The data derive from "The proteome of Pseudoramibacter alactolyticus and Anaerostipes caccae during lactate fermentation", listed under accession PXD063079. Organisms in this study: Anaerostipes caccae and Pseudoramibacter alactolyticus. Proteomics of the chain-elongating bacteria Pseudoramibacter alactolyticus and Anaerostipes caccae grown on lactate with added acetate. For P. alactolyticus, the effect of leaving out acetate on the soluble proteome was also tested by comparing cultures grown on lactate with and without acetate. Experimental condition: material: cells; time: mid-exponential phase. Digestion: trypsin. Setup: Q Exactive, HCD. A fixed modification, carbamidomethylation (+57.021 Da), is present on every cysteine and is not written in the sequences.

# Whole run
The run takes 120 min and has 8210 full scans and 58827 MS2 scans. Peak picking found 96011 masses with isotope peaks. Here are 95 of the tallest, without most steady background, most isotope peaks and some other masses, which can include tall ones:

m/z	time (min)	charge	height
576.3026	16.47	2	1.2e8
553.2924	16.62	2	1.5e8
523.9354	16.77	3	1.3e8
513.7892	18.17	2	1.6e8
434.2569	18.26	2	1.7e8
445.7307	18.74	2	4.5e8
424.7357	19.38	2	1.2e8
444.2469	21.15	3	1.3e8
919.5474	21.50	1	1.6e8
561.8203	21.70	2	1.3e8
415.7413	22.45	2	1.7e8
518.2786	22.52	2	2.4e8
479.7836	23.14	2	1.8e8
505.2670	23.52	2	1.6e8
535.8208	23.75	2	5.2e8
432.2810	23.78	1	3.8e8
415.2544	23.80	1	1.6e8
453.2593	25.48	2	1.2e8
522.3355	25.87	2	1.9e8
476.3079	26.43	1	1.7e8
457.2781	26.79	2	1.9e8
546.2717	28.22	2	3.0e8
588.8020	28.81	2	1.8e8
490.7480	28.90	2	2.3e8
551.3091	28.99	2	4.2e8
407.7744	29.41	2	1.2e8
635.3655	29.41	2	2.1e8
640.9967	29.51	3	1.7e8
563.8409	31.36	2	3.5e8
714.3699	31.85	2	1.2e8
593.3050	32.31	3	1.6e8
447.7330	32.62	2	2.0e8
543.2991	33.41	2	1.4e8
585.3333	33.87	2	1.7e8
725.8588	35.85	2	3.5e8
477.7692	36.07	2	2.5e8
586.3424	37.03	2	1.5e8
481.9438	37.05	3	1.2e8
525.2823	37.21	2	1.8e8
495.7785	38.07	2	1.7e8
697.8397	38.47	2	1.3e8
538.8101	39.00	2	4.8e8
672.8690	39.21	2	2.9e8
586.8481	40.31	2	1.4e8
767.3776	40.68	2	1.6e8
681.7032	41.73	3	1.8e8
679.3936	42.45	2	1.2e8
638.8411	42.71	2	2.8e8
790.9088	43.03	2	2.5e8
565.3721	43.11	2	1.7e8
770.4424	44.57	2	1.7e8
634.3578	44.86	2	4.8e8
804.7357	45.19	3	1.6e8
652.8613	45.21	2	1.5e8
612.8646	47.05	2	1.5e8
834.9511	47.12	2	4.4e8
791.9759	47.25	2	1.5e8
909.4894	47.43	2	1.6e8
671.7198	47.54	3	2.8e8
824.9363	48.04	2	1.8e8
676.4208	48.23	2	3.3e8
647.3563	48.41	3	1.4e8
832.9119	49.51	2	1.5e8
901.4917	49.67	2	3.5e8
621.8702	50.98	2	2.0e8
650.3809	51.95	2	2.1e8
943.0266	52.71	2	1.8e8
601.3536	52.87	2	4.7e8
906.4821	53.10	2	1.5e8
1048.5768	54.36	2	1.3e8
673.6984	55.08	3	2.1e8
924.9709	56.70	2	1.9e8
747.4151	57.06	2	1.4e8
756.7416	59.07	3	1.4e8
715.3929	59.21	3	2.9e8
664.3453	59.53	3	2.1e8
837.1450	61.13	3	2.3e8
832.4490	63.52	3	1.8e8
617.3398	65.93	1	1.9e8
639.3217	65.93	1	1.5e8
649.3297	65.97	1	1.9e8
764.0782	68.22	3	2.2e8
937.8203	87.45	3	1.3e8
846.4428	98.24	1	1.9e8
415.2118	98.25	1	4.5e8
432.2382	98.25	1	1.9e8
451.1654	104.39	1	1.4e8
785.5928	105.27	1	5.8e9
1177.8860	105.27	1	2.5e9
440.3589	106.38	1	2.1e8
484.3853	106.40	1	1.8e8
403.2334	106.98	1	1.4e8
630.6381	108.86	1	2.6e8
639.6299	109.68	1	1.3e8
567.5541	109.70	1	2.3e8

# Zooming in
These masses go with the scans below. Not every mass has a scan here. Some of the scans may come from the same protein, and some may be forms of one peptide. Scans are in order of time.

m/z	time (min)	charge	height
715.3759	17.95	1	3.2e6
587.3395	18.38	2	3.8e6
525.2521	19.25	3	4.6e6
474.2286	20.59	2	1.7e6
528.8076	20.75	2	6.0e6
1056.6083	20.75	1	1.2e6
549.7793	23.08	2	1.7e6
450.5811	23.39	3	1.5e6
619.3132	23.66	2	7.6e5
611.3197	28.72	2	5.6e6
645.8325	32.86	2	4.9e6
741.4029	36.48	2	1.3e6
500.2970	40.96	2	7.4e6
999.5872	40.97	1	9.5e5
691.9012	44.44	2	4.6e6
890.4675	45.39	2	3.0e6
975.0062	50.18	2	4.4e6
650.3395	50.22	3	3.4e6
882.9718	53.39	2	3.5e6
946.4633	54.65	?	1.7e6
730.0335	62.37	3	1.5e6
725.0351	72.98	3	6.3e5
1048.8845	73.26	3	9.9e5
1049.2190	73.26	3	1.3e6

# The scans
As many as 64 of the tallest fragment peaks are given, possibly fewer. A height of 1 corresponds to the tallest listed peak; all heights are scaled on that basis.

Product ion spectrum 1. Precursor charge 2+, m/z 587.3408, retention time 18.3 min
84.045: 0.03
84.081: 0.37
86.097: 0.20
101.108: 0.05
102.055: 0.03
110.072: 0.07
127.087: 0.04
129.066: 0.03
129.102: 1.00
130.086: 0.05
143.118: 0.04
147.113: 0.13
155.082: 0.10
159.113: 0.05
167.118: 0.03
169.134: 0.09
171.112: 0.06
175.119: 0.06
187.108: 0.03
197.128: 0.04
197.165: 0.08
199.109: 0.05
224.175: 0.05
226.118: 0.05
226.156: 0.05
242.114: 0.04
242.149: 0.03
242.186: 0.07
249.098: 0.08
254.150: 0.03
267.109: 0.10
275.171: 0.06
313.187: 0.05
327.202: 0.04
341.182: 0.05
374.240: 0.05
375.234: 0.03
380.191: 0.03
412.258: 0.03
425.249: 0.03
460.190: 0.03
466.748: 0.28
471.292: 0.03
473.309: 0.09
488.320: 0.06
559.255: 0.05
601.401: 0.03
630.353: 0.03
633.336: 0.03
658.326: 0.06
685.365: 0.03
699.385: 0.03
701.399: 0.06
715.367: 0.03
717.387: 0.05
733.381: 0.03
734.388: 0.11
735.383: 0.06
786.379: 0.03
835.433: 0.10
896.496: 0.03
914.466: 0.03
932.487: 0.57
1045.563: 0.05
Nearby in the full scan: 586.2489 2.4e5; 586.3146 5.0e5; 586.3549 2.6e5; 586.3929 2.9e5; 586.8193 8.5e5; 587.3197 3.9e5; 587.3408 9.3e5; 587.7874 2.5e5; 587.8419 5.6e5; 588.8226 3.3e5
Assigned peaks:
y1-H2O+: 129.102
y9+: 932.487
K-NH3 immonium: 84.081
y9++: 466.748
L/I immonium: 86.097
y1+: 147.113
y7+: 734.388
y8+: 835.433
y5+: 473.309
b2+: 242.186
y3+: 275.171
internal PTTCVV: 658.326
y4+: 374.240
y10+: 1045.563
internal PTTCV: 559.255
b2-H2O+: 224.175
a1+: 101.108
y1-NH3+: 130.086
internal VVGA: 327.202
y6+: 633.336
Leading candidate: KLPTTCVVGAK (very high, 99%)
Source protein: Glycerol-3-phosphate dehydrogenase [NAD(P)+] (gpsA, B0MEA8, Anaerostipes caccae)

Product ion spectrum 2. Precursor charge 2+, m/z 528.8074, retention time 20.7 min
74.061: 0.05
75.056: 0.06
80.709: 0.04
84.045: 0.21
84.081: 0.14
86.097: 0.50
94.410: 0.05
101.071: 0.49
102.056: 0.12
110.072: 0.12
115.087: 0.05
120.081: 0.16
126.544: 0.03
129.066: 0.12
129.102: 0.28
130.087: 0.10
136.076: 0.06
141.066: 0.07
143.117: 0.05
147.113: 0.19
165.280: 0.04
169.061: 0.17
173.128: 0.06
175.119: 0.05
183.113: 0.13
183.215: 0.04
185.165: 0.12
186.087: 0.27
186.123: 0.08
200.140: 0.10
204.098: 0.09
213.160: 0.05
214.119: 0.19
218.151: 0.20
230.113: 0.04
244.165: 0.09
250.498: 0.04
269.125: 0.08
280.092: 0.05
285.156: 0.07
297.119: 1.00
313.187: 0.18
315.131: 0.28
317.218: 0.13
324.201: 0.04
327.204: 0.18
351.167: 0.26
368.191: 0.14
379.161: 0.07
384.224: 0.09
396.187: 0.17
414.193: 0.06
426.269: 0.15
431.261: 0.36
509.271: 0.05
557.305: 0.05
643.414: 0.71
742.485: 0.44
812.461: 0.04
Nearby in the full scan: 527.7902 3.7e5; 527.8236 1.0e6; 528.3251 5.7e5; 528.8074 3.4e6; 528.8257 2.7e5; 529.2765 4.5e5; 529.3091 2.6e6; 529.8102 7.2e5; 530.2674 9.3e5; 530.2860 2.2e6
Assigned peaks:
b3-H2O+: 297.119
y6+: 643.414
L/I immonium: 86.097
Q immonium: 101.071
y7+: 742.485
y4+: 431.261
y1-H2O+: 129.102
b3+: 315.131
internal GQ: 186.087
E-H2O immonium: 84.045
y2+: 218.151
internal VN: 214.119
y1+: 147.113
internal VNV: 313.187
internal IVN: 327.204
b2-H2O+: 169.061
b4-H2O+: 396.187
internal VIVN: 426.269
K-NH3 immonium: 84.081
y3+: 317.218
a1+: 102.056
internal VI-CO: 185.165
y2-H2O+: 200.140
y1-NH3+: 130.087
internal VNVA: 384.224
internal VN-CO: 186.123
internal GQV: 285.156
b5-H2O+: 509.271
internal VI: 213.160
Leading candidate: EGQVIVNVAK (very high, 99%)
Source protein: Glycerol-3-phosphate dehydrogenase [NAD(P)+] (gpsA, B0MEA8, Anaerostipes caccae)

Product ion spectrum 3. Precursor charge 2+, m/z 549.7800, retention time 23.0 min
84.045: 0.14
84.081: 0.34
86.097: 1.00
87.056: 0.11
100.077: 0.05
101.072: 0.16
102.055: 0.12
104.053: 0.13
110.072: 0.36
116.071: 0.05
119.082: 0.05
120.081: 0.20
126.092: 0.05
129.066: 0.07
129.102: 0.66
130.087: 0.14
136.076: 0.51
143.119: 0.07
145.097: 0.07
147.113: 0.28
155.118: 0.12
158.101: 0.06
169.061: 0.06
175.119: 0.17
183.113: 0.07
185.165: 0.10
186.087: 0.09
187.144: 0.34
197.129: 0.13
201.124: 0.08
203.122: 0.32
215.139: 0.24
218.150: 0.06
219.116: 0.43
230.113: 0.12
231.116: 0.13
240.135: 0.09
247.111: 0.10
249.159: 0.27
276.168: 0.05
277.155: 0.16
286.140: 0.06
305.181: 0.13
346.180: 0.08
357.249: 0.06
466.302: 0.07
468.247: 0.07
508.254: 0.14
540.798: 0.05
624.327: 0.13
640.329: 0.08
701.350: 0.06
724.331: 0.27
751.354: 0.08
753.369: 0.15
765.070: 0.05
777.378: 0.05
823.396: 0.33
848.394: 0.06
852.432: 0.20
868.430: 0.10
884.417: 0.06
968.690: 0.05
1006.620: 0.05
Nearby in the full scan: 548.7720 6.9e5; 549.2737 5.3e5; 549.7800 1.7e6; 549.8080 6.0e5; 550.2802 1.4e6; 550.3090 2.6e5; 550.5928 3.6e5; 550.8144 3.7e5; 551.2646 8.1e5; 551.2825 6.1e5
Assigned peaks:
y1-H2O+: 129.102
Y immonium: 136.076
a2+: 219.116
K-NH3 immonium: 84.081
y1+: 147.113
y8+: 852.432
y7+: 753.369
y1-NH3+: 130.087
E-H2O immonium: 84.045
y6+: 624.327
M immonium: 104.053
y3+: 305.181
E immonium: 102.055
b2+: 247.111
b3+: 346.180
y2-NH3+: 201.124
b2-CH4SO+: 183.113
y4+: 468.247
y2+: 218.150
internal VEG: 286.140
Leading candidate: M[Oxidation]VVEGVYSAK (very high, 99%)
Source protein: Glycerol-3-phosphate dehydrogenase [NAD(P)+] (gpsA, B0MEA8, Anaerostipes caccae)

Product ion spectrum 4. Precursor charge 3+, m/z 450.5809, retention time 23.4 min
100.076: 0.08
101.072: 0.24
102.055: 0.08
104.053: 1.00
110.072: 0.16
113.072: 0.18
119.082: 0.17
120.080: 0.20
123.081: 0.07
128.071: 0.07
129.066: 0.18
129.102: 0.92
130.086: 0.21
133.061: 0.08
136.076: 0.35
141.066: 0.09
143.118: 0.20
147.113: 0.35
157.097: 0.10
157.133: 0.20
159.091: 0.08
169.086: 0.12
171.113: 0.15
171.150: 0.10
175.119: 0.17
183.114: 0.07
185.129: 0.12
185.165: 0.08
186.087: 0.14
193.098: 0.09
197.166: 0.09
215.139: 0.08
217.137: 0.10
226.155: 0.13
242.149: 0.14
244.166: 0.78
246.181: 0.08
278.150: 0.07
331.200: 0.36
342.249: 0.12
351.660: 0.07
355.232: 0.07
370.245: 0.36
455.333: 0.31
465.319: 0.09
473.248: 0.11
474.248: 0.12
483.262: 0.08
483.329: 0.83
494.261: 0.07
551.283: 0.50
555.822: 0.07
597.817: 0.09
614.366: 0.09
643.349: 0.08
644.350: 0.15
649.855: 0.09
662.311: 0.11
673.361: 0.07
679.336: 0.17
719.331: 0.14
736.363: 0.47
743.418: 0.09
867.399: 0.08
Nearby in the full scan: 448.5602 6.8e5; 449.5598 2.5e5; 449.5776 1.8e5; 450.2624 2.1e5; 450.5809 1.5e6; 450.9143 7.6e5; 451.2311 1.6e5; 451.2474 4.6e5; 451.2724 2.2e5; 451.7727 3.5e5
Assigned peaks:
M immonium: 104.053
y1-H2O+: 129.102
b5+: 483.329
y2+: 244.166
y5+: 551.283
y7+: 736.363
y3+: 331.200
b4+: 370.245
y1+: 147.113
Y immonium: 136.076
a5+: 455.333
Q immonium: 101.072
y1-NH3+: 130.086
b3-H2O++: 120.080
internal GL-CO: 143.118
internal AG: 129.066
y6+: 679.336
internal GL: 171.113
internal GQ: 186.087
y7-NH3+: 719.331
internal AGL: 242.149
y2-H2O+: 226.155
a4+: 342.249
y6-NH3+: 662.311
y3-H2O++: 157.097
b5-H2O+: 465.319
b6+: 614.366
y8+: 867.399
y4+: 494.261
b2-NH3+: 183.114
internal AGLL: 355.232
Leading candidate: KAGLLMGQGYSPK (very high, 99%)
Source protein: Glycerol-3-phosphate dehydrogenase [NAD(P)+] (gpsA, B0MEA8, Anaerostipes caccae)

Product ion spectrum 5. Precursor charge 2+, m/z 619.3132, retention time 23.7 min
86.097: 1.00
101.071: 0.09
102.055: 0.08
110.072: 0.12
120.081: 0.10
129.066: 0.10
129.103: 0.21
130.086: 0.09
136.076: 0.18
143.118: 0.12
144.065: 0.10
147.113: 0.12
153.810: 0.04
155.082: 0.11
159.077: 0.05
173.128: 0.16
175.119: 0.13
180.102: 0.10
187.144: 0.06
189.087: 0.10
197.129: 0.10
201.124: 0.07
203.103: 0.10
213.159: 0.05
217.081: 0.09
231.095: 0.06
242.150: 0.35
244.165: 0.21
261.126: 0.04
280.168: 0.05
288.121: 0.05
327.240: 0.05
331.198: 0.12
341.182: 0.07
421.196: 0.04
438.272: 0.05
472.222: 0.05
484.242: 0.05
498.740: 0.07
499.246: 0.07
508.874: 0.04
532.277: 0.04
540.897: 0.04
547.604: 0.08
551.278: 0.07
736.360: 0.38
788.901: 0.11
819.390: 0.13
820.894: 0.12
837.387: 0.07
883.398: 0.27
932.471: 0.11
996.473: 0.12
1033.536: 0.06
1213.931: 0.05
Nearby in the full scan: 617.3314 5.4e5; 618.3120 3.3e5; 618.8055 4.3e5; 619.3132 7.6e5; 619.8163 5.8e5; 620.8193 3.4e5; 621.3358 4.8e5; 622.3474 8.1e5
Against scan 4, the neutral mass is about 112.11 Da lighter. Recurring here: scan 4's y1+, y2+, y3+, y5+ and y7+.
Assigned peaks:
L/I immonium: 86.097
y7+: 736.360
b3+: 242.150
y8+: 883.398
y1-H2O+: 129.103
y2+: 244.165
Y immonium: 136.076
y3+: 331.198
y1+: 147.113
y9+: 996.473
b2+: 129.066
a2+: 101.071
y1-NH3+: 130.086
y5+: 551.278
y9++ M+1: 499.246
y9++: 498.740
b5-CH4SO+: 438.272
internal LM[Oxidation]: 261.126
Leading candidate: AGLLM[Oxidation]GQGYSPK (high, 90%)
Source protein: Glycerol-3-phosphate dehydrogenase [NAD(P)+] (gpsA, B0MEA8, Anaerostipes caccae)

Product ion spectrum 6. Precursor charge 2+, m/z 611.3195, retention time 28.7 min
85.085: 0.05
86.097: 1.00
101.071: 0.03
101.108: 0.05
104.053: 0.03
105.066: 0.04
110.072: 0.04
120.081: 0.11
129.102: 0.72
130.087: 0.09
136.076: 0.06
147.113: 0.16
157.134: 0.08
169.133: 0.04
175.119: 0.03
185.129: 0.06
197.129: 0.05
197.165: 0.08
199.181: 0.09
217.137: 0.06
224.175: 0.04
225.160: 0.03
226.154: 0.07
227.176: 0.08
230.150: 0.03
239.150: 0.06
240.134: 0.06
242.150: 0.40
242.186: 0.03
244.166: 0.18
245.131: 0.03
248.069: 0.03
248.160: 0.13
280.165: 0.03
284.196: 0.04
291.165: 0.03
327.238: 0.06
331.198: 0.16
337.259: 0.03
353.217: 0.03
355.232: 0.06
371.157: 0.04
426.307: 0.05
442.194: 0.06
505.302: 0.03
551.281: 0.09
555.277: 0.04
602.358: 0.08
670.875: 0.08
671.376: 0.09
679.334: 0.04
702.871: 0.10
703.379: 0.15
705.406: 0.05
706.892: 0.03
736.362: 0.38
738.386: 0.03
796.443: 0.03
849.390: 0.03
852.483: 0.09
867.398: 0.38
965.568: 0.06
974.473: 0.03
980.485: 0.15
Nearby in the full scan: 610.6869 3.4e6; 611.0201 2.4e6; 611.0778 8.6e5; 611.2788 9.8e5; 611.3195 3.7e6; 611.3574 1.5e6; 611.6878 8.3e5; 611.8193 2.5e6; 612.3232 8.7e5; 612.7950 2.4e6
Relative to scan 5, this peptide measures about 15.99 Da lighter. Recurring here: that scan's b3+, y1+, y2+, y3+, y5+ and y7+. Moved by the same mass: scan 5's y8+ to 867.398, y9+ to 980.485.
Assigned peaks:
L/I immonium: 86.097
y1-H2O+: 129.102
b3+: 242.150
y7+: 736.362
y8+: 867.398
y2+: 244.166
y1+: 147.113
y3+: 331.198
y9+: 980.485
y1-NH3+: 130.087
internal LL-CO: 199.181
y5+: 551.281
internal LL: 227.176
y2-H2O+: 226.154
a4+: 327.238
internal LM-CO: 217.137
Y immonium: 136.076
b4+: 355.232
K immonium: 101.108
internal GLL: 284.196
y6+: 679.334
a2+: 101.071
y8-H2O+: 849.390
M immonium: 104.053
internal LM: 245.131
Leading candidate: AGLLMGQGYSPK (very high, 99%)
Source protein: Glycerol-3-phosphate dehydrogenase [NAD(P)+] (gpsA, B0MEA8, Anaerostipes caccae)

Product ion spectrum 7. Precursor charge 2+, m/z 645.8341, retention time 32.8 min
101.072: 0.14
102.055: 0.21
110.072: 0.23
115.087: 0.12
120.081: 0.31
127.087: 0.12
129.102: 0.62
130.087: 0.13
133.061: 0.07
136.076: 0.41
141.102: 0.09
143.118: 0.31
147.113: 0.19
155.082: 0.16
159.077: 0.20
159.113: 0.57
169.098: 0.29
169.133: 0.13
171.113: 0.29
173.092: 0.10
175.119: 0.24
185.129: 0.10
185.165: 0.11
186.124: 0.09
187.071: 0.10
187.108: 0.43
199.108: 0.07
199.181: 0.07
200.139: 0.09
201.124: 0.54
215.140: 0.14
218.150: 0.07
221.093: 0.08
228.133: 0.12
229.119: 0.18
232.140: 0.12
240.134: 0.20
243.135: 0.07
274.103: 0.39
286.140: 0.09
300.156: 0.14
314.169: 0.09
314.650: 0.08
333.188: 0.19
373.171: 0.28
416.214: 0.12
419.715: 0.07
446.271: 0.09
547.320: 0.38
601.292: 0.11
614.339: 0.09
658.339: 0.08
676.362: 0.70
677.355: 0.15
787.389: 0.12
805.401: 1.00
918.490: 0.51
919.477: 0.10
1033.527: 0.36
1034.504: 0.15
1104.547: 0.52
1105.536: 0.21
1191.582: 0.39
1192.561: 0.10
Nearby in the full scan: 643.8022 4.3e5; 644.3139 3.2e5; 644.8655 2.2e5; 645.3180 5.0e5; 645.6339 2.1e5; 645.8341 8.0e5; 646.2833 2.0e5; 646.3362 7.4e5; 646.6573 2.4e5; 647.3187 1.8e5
Assigned peaks:
y7+: 805.401
y6+: 676.362
a2+: 159.113
internal DL-CO: 201.124
y10+: 1104.547
y8+: 918.490
b2+: 187.108
y11+: 1191.582
internal SAD: 274.103
y5+: 547.320
b2-H2O+: 169.098
b4+: 373.171
y1+: 175.119
E immonium: 102.055
b3-H2O+: 240.134
internal SA: 159.077
y3+: 333.188
internal DL: 229.119
internal TL: 215.140
internal ADL: 300.156
y7-H2O+: 787.389
y2+: 232.140
internal AD: 187.071
y4+: 446.271
internal LE: 243.135
Leading candidate: VSADLEETLTGR (very high, 99%)
Source protein: Glycerol-3-phosphate dehydrogenase [NAD(P)+] (gpsA, B0MEA8, Anaerostipes caccae)

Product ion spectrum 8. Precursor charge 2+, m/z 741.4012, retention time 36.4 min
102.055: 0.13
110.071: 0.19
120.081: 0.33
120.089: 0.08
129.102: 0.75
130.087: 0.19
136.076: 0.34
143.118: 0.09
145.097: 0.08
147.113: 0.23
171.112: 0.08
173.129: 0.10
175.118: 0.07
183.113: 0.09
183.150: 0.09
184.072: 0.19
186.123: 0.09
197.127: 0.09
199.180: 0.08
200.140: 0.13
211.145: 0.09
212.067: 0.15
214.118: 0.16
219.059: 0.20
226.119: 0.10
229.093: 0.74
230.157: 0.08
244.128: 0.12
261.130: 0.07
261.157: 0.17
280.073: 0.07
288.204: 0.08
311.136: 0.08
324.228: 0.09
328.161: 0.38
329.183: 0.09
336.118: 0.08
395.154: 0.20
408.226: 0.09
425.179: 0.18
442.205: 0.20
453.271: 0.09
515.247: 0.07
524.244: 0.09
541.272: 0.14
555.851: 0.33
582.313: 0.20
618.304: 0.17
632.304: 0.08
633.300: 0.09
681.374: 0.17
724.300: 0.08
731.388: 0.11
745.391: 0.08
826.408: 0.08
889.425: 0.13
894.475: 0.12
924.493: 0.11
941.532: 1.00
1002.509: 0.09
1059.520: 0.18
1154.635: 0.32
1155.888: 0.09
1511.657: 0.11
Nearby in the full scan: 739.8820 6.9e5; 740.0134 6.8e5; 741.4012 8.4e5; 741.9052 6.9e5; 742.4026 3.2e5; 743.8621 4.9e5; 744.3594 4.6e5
Assigned peaks:
y8+: 941.532
y1-H2O+: 129.102
b2+: 229.093
b3+: 328.161
y10+: 1154.635
y1+: 147.113
b4+: 442.205
internal PIIEE: 582.313
y1-NH3+: 130.087
b4-NH3+: 425.179
y2+: 261.157
y5+: 618.304
internal NV: 214.118
b2-NH3+: 212.067
b5+: 541.272
E immonium: 102.055
y2-NH3+: 244.128
y8-NH3+: 924.493
y6+: 731.388
internal PII: 324.228
internal PI: 211.145
b5-NH3+: 524.244
internal VP: 197.127
internal PI-CO: 183.150
internal PIIE: 453.271
internal NV-CO: 186.123
b3-NH3+: 311.136
Leading candidate: NNVNVPIIEEVNK (very high, 99%)
Source protein: Glycerol-3-phosphate dehydrogenase [NAD(P)+] (gpsA, B0MEA8, Anaerostipes caccae)

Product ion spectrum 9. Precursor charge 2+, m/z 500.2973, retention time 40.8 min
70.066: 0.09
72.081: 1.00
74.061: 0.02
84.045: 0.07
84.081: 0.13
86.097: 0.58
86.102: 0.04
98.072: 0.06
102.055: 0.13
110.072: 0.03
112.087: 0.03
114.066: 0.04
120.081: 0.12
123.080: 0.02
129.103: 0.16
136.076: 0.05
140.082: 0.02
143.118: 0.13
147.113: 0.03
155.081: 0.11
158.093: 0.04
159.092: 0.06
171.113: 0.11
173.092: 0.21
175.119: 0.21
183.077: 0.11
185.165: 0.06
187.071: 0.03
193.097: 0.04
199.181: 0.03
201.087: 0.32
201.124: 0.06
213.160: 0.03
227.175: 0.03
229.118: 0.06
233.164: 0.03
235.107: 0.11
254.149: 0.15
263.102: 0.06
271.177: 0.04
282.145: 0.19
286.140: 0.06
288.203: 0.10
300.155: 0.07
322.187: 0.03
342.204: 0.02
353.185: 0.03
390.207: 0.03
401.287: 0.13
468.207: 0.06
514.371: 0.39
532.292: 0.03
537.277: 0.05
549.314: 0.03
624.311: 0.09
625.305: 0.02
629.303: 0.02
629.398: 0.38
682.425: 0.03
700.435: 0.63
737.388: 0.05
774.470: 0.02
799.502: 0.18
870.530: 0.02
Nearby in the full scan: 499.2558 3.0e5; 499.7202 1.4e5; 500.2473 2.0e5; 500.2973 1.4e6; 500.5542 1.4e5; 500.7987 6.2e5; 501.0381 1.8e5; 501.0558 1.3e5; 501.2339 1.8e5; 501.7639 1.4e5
Assigned peaks:
V immonium: 72.081
y6+: 700.435
L/I immonium: 86.097
y4+: 514.371
y5+: 629.398
b2+: 201.087
a2+: 173.092
y1+: 175.119
b3-H2O+: 282.145
y7+: 799.502
y3+: 401.287
internal AV-CO: 143.118
a1+: 102.055
b2-H2O+: 183.077
internal AV: 171.113
y2+: 288.203
b3+: 300.155
E-H2O immonium: 84.045
internal DL-CO: 201.124
b5-H2O+: 468.207
internal VAD: 286.140
internal DL: 229.118
y2-NH3+: 271.177
y1-NH3+: 158.093
internal LL-CO: 199.181
b4-H2O+: 353.185
internal LL: 227.175
y6-H2O+: 682.425
internal AD: 187.071
R-NH3 immonium: 112.087
y6-NH3++: 342.204
Leading candidate: EAVADLLLR (very high, 99%)
Source protein: Glycerol-3-phosphate dehydrogenase [NAD(P)+] (gpsA, B0MEA8, Anaerostipes caccae)

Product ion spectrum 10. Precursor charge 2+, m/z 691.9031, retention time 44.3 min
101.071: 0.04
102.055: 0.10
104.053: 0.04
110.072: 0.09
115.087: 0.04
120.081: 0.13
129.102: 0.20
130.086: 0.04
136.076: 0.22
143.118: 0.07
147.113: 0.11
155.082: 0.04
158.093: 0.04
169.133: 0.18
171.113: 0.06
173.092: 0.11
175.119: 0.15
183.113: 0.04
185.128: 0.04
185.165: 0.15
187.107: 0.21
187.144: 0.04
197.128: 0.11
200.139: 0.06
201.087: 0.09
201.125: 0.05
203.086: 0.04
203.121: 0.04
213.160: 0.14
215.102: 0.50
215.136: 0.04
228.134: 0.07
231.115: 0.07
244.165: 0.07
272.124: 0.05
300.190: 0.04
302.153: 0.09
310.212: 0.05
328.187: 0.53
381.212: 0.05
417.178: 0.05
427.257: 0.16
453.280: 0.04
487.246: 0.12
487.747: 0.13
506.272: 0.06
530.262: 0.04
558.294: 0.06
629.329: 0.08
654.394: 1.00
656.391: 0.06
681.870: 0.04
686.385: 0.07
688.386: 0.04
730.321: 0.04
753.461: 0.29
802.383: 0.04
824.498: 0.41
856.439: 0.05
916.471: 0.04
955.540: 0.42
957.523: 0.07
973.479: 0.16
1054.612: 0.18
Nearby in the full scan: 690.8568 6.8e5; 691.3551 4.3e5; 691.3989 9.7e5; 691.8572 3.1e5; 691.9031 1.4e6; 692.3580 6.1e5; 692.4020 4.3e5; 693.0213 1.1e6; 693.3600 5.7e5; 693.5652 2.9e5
Assigned peaks:
y6+: 654.394
b3+: 328.187
b2+: 215.102
y9+: 955.540
y8+: 824.498
y7+: 753.461
a2+: 187.107
internal VP-CO: 169.133
y10+: 1054.612
b4+: 427.257
internal VI-CO: 185.165
y1+: 175.119
internal VI: 213.160
internal VP: 197.128
internal VMA: 302.153
b6+: 629.329
internal AV-CO: 143.118
internal VM: 231.115
internal AV: 171.113
b5+: 558.294
internal VPSP: 381.212
y4-NH3+: 453.280
a3+: 300.190
internal MA: 203.086
internal VM-CO: 203.121
y1-NH3+: 158.093
M immonium: 104.053
Leading candidate: DVIVMAVPSPVVR picked at isotope +1 (very high, 99%)
Source protein: Glycerol-3-phosphate dehydrogenase [NAD(P)+] (gpsA, B0MEA8, Anaerostipes caccae)

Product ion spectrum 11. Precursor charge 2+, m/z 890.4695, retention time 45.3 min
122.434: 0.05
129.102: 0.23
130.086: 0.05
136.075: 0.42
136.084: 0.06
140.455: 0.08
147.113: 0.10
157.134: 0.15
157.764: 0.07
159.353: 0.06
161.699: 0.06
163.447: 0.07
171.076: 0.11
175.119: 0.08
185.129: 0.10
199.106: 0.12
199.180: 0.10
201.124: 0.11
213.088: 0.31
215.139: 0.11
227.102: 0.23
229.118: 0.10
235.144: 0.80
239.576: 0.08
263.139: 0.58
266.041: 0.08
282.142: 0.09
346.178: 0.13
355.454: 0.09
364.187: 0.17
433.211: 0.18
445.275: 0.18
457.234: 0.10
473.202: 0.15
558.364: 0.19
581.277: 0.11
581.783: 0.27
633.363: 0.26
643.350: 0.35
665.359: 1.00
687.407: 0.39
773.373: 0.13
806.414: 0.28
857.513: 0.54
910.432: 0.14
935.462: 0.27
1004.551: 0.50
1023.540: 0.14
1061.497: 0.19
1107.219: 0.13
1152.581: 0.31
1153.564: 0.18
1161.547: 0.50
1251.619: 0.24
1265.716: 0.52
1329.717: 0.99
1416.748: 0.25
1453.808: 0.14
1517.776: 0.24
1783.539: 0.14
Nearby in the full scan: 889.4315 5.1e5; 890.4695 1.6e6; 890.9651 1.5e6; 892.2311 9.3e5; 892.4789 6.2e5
Assigned peaks:
y13++: 665.359
y13+: 1329.717
a2+: 235.144
b2+: 263.139
y9+: 857.513
y13-CH4SO+: 1265.716
y10+: 1004.551
Y immonium: 136.075
y7+: 687.407
internal PD: 213.088
y13-CH4SO++: 633.363
y14+: 1416.748
y15+: 1517.776
y1-H2O+: 129.102
y6+: 558.364
b4-H2O+: 433.211
y5+: 445.275
b3+: 364.187
internal AL-CO: 157.134
b3-H2O+: 346.178
internal DI-CO: 201.124
y1+: 147.113
internal DI: 229.118
internal AL: 185.129
y1-NH3+: 130.086
Leading candidate: VYTSPDIM[Oxidation]GIELGGALK (very high, 99%)
Source protein: Glycerol-3-phosphate dehydrogenase [NAD(P)+] (gpsA, B0MEA8, Anaerostipes caccae)

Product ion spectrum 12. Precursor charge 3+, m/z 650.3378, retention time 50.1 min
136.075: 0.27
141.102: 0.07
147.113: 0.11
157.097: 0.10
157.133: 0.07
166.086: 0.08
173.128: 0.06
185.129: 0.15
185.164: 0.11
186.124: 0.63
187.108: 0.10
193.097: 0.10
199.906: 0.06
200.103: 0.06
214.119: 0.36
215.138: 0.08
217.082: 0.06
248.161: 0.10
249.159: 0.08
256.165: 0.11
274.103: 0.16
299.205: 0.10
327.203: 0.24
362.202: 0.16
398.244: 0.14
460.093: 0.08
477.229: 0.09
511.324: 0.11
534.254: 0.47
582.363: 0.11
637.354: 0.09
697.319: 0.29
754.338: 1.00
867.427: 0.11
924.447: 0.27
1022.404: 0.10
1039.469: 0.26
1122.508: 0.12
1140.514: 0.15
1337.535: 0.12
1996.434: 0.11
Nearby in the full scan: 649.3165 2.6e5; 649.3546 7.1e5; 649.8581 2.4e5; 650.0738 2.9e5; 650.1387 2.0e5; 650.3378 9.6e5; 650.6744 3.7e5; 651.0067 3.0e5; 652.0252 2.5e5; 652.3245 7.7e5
Assigned peaks:
y7+: 754.338
a2+: 186.124
y5+: 534.254
b2+: 214.119
y6+: 697.319
y9+: 924.447
Y immonium: 136.075
y10+: 1039.469
b3+: 327.203
y3+: 362.202
internal TDG: 274.103
internal IA: 185.129
y11+: 1140.514
b4+: 398.244
y11-H2O+: 1122.508
internal ALA: 256.165
b6+: 582.363
y1+: 147.113
b5+: 511.324
y8+: 867.427
internal GV: 157.097
y2+: 248.161
a3+: 299.205
y4+: 477.229
internal IA-CO: 157.133
internal TD: 217.082
internal AAG: 200.103
Leading candidate: NVIALAAGVTDGLGYGDNTK (very high, 99%)
Source protein: Glycerol-3-phosphate dehydrogenase [NAD(P)+] (gpsA, B0MEA8, Anaerostipes caccae)

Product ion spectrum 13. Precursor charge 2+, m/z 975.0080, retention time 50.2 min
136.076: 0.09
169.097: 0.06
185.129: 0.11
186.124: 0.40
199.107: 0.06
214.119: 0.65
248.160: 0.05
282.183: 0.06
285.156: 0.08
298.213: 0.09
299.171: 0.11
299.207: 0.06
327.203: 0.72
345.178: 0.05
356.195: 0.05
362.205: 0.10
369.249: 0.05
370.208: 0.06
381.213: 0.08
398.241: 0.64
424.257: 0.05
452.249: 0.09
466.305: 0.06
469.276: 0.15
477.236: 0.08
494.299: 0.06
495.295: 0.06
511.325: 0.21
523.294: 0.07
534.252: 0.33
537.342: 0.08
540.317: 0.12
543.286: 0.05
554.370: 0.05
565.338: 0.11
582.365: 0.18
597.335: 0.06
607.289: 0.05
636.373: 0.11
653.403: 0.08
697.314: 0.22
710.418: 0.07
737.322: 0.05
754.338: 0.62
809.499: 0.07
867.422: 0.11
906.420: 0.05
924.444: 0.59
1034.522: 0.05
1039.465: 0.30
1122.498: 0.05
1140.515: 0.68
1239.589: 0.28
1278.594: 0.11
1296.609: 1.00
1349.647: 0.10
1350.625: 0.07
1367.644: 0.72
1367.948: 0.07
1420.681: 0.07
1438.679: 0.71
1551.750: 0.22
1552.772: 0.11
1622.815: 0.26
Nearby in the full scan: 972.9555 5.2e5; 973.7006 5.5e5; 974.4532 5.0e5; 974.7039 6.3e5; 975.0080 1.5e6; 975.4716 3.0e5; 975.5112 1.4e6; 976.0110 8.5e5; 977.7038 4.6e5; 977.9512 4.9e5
The same neutral mass as scan 12, in a different charge state and at about the same time. The peaks in common include that scan's y4+, y5+, y6+, y7+, y8+, y9+, y10+ and y11+.
Assigned peaks:
y13+: 1296.609
y14+: 1367.644
b3+: 327.203
y15+: 1438.679
y11+: 1140.515
b2+: 214.119
b4+: 398.241
y7+: 754.338
y9+: 924.444
a2+: 186.124
y5+: 534.252
y10+: 1039.465
y12+: 1239.589
y17+: 1622.815
y6+: 697.314
y16+: 1551.750
b5+: 511.325
b6+: 582.365
b6-NH3+: 565.338
y8+: 867.422
internal IA: 185.129
y13-H2O+: 1278.594
internal AAGV: 299.171
b7-NH3+: 636.373
y3+: 362.205
y14-H2O+: 1349.647
Y immonium: 136.076
internal IAL: 298.213
y4+: 477.236
b4-NH3+: 381.213
b7+: 653.403
y14-NH3+: 1350.625
b8+: 710.418
y15-H2O+: 1420.681
b9+: 809.499
a3+: 299.207
b5-NH3+: 494.299
y3-NH3+: 345.178
y11-H2O+: 1122.498
y2+: 248.160
y7-NH3+: 737.322
a6+: 554.370
internal IALA: 369.249
Leading candidate: NVIALAAGVTDGLGYGDNTK (very high, 99%)
Source protein: Glycerol-3-phosphate dehydrogenase [NAD(P)+] (gpsA, B0MEA8, Anaerostipes caccae)

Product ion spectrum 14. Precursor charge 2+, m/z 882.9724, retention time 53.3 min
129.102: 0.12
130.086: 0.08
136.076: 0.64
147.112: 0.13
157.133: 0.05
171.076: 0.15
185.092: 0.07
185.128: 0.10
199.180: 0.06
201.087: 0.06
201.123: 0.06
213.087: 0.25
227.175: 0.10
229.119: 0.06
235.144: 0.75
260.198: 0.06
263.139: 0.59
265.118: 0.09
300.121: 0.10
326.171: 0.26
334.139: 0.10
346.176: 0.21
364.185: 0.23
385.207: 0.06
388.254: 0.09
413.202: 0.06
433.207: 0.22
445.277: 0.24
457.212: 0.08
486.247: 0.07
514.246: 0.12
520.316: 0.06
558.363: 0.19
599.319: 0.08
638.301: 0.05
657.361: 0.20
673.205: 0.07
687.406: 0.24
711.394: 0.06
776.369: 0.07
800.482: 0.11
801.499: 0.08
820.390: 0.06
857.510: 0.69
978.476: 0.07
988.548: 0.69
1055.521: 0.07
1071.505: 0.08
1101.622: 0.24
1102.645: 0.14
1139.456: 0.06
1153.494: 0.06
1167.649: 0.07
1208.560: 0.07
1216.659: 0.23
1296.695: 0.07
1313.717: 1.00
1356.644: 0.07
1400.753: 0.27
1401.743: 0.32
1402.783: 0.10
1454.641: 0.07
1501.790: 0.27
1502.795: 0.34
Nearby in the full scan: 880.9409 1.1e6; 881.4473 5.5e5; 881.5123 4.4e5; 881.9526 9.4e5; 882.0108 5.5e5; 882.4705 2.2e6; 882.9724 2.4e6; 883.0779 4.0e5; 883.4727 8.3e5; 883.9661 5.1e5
Assigned peaks:
y13+: 1313.717
a2+: 235.144
y9+: 857.510
y10+: 988.548
Y immonium: 136.076
b2+: 263.139
y15+ M+1: 1502.795
y15+: 1501.790
y14+: 1400.753
internal PDI: 326.171
internal PD: 213.087
y7+: 687.406
y11+: 1101.622
y5+: 445.277
y12+: 1216.659
b3+: 364.185
b4-H2O+: 433.207
b3-H2O+: 346.176
y13++: 657.361
y6+: 558.363
y1+: 147.112
y1-H2O+: 129.102
y8+: 800.482
internal AL: 185.128
internal SPD: 300.121
y4+: 388.254
internal YT: 265.118
internal PDIM: 457.212
y1-NH3+: 130.086
internal SP: 185.092
y13-NH3+: 1296.695
internal DI-CO: 201.123
y2+: 260.198
internal SPDI: 413.202
internal DI: 229.119
internal AL-CO: 157.133
Leading candidate: VYTSPDIMGIELGGALK picked at isotope +1 (very high, 99%)
Source protein: Glycerol-3-phosphate dehydrogenase [NAD(P)+] (gpsA, B0MEA8, Anaerostipes caccae)

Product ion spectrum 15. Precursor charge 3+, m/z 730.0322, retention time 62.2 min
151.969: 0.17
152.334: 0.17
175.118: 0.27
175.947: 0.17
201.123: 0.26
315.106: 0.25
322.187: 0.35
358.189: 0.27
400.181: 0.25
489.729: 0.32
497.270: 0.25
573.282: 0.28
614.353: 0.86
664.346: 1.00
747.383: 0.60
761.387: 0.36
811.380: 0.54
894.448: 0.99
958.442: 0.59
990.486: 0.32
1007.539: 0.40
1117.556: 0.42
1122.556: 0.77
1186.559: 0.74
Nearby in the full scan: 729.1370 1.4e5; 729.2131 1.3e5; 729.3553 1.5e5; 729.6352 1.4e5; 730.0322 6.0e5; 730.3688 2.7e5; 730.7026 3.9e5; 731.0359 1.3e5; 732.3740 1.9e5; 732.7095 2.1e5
Assigned peaks:
y5+: 664.346
y7-CH4SO+: 894.448
b6+: 614.353
y9-CH4SO+: 1122.556
y9+: 1186.559
y6-CH4SO+: 747.383
y7+: 958.442
y6+: 811.380
b10+: 1117.556
b7+: 761.387
y2+: 322.187
y1+: 175.118
b5-H2O+: 497.270
Leading candidate: KESVAVM[Oxidation]LQDLFM[Oxidation]NEVFR (very high, 99%)
Source protein: Glycerol-3-phosphate dehydrogenase [NAD(P)+] (gpsA, B0MEA8, Anaerostipes caccae)

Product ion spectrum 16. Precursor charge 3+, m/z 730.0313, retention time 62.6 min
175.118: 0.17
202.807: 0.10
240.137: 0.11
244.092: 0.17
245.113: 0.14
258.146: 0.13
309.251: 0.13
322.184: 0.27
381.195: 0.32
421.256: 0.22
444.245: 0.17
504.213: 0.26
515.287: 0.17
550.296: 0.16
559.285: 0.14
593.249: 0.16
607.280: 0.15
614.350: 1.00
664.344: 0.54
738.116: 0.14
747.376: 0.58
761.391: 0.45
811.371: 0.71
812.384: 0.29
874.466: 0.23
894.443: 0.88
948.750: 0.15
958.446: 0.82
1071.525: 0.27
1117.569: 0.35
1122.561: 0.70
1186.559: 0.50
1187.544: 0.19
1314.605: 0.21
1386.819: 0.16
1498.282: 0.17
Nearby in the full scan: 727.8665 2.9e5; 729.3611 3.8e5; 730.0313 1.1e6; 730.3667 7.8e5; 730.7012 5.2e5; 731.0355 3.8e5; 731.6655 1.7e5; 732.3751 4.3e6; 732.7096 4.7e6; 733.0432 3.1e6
Same precursor as scan 15 and at about the same time. The peaks in common include that scan's b7+, b10+, y1+, y2+, y5+, y6+, y7+ and y9+.
Assigned peaks:
b6+: 614.350
y7-CH4SO+: 894.443
y7+: 958.446
y6+: 811.371
y9-CH4SO+: 1122.561
y6-CH4SO+: 747.376
y5+: 664.344
y9+: 1186.559
b7+: 761.391
b10+: 1117.569
b7++: 381.195
y2+: 322.184
y8+: 1071.525
internal M[Oxidation]LQD: 504.213
b8+: 874.466
y3+: 421.256
y10+: 1314.605
y1+: 175.118
b4+: 444.245
internal QD: 244.092
b5+: 515.287
y4+: 550.296
b10++: 559.285
b2+: 258.146
b2-H2O+: 240.137
Leading candidate: KESVAVM[Oxidation]LQDLFM[Oxidation]NEVFR (very high, 99%)
Source protein: Glycerol-3-phosphate dehydrogenase [NAD(P)+] (gpsA, B0MEA8, Anaerostipes caccae)

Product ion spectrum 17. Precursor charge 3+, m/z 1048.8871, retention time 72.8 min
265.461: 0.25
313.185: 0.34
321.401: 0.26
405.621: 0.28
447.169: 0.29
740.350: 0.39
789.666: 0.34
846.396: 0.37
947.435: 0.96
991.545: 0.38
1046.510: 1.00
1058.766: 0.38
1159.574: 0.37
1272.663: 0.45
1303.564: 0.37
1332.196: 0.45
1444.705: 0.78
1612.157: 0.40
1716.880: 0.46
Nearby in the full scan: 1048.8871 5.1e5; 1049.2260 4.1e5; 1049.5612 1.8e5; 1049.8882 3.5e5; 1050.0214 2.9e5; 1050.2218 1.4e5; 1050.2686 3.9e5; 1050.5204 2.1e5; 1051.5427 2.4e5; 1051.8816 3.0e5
Assigned peaks:
y9+: 1046.510
y8+: 947.435
y13+: 1444.705
y11+: 1272.663
y7+: 846.396
y10+: 1159.574
b4+: 313.185
Leading candidate: LGAALGGQIETFTGLTGIGDLIVTCTSVHSR (low, 60%) or anything else (low, 40%)
Source protein: Glycerol-3-phosphate dehydrogenase [NAD(P)+] (gpsA, B0MEA8, Anaerostipes caccae), if the peptide is right

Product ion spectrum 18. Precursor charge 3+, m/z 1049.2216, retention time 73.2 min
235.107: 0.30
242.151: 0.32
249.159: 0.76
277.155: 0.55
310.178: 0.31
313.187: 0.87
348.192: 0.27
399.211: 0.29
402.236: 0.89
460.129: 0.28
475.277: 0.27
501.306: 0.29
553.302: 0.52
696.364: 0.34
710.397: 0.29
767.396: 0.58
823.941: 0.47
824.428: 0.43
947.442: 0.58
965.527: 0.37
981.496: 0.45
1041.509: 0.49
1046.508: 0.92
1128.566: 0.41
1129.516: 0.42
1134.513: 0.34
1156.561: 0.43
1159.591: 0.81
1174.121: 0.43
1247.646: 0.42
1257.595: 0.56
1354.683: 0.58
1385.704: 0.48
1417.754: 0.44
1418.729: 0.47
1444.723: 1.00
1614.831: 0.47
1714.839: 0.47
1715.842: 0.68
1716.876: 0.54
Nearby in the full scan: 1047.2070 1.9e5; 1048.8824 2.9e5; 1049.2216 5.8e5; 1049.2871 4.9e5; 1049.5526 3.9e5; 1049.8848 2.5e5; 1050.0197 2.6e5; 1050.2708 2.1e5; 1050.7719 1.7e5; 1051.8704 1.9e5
Assigned peaks:
y13+: 1444.723
y9+: 1046.508
b4+: 313.187
y10+: 1159.591
y8+: 947.442
y15+: 1614.831
b3+: 242.151
y3+: 399.211
Leading candidate: LGAALGGQIETFTGLTGIGDLIVTCTSVHSR picked at isotope +1 (high, 90%)
Source protein: Glycerol-3-phosphate dehydrogenase [NAD(P)+] (gpsA, B0MEA8, Anaerostipes caccae)

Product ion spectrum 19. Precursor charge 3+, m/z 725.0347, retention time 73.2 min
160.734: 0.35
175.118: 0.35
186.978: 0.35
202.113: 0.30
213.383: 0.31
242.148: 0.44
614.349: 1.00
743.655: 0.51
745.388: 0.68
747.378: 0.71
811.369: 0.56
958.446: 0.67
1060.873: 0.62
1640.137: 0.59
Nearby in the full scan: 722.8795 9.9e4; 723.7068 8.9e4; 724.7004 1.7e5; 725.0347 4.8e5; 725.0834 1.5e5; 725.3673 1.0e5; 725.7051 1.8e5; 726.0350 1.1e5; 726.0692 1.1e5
Assigned peaks:
b6+: 614.349
y6-CH4SO+: 747.378
b7+: 745.388
y7+: 958.446
y6+: 811.369
internal LQ: 242.148
y1+: 175.118
Leading candidate: KESVAVMLQDLFM[Oxidation]NEVFR picked at isotope +1 (high, 90%)
Source protein: Glycerol-3-phosphate dehydrogenase [NAD(P)+] (gpsA, B0MEA8, Anaerostipes caccae)

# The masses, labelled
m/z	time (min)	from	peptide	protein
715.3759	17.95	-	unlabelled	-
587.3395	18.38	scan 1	KLPTTCVVGAK	gpsA
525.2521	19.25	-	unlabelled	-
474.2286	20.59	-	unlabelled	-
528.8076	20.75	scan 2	EGQVIVNVAK	gpsA
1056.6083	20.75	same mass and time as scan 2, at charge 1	EGQVIVNVAK	gpsA
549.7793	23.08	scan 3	M[Oxidation]VVEGVYSAK	gpsA
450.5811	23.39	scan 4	KAGLLMGQGYSPK	gpsA
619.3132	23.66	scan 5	AGLLM[Oxidation]GQGYSPK	gpsA
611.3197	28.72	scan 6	AGLLMGQGYSPK	gpsA
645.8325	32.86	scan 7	VSADLEETLTGR	gpsA
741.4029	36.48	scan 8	NNVNVPIIEEVNK	gpsA
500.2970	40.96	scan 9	EAVADLLLR	gpsA
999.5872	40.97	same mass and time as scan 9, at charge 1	EAVADLLLR	gpsA
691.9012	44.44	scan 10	DVIVMAVPSPVVR picked at isotope +1	gpsA
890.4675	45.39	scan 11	VYTSPDIM[Oxidation]GIELGGALK	gpsA
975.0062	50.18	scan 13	NVIALAAGVTDGLGYGDNTK	gpsA
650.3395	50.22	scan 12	NVIALAAGVTDGLGYGDNTK	gpsA
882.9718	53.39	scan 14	VYTSPDIMGIELGGALK picked at isotope +1	gpsA
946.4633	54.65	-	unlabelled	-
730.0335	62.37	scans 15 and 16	KESVAVM[Oxidation]LQDLFM[Oxidation]NEVFR	gpsA
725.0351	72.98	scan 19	KESVAVMLQDLFM[Oxidation]NEVFR picked at isotope +1	gpsA
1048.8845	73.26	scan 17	LGAALGGQIETFTGLTGIGDLIVTCTSVHSR (uncertain)	gpsA, if the peptide is right
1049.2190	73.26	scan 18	LGAALGGQIETFTGLTGIGDLIVTCTSVHSR picked at isotope +1	gpsA

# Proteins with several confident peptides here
- Scans 1, 2, 3, 4, 5, 6, 7, 8, 9, 10, 11, 12, 13, 14, 15, 16, 18 and 19: 13 peptides of Glycerol-3-phosphate dehydrogenase [NAD(P)+] (gpsA, B0MEA8, Anaerostipes caccae). These scans cover residues 61-85, 97-106, 144-209, 223-253, 256-268, 276-285, 294-306 and 316-324 of its 338 residues. Scan 17 may belong here too.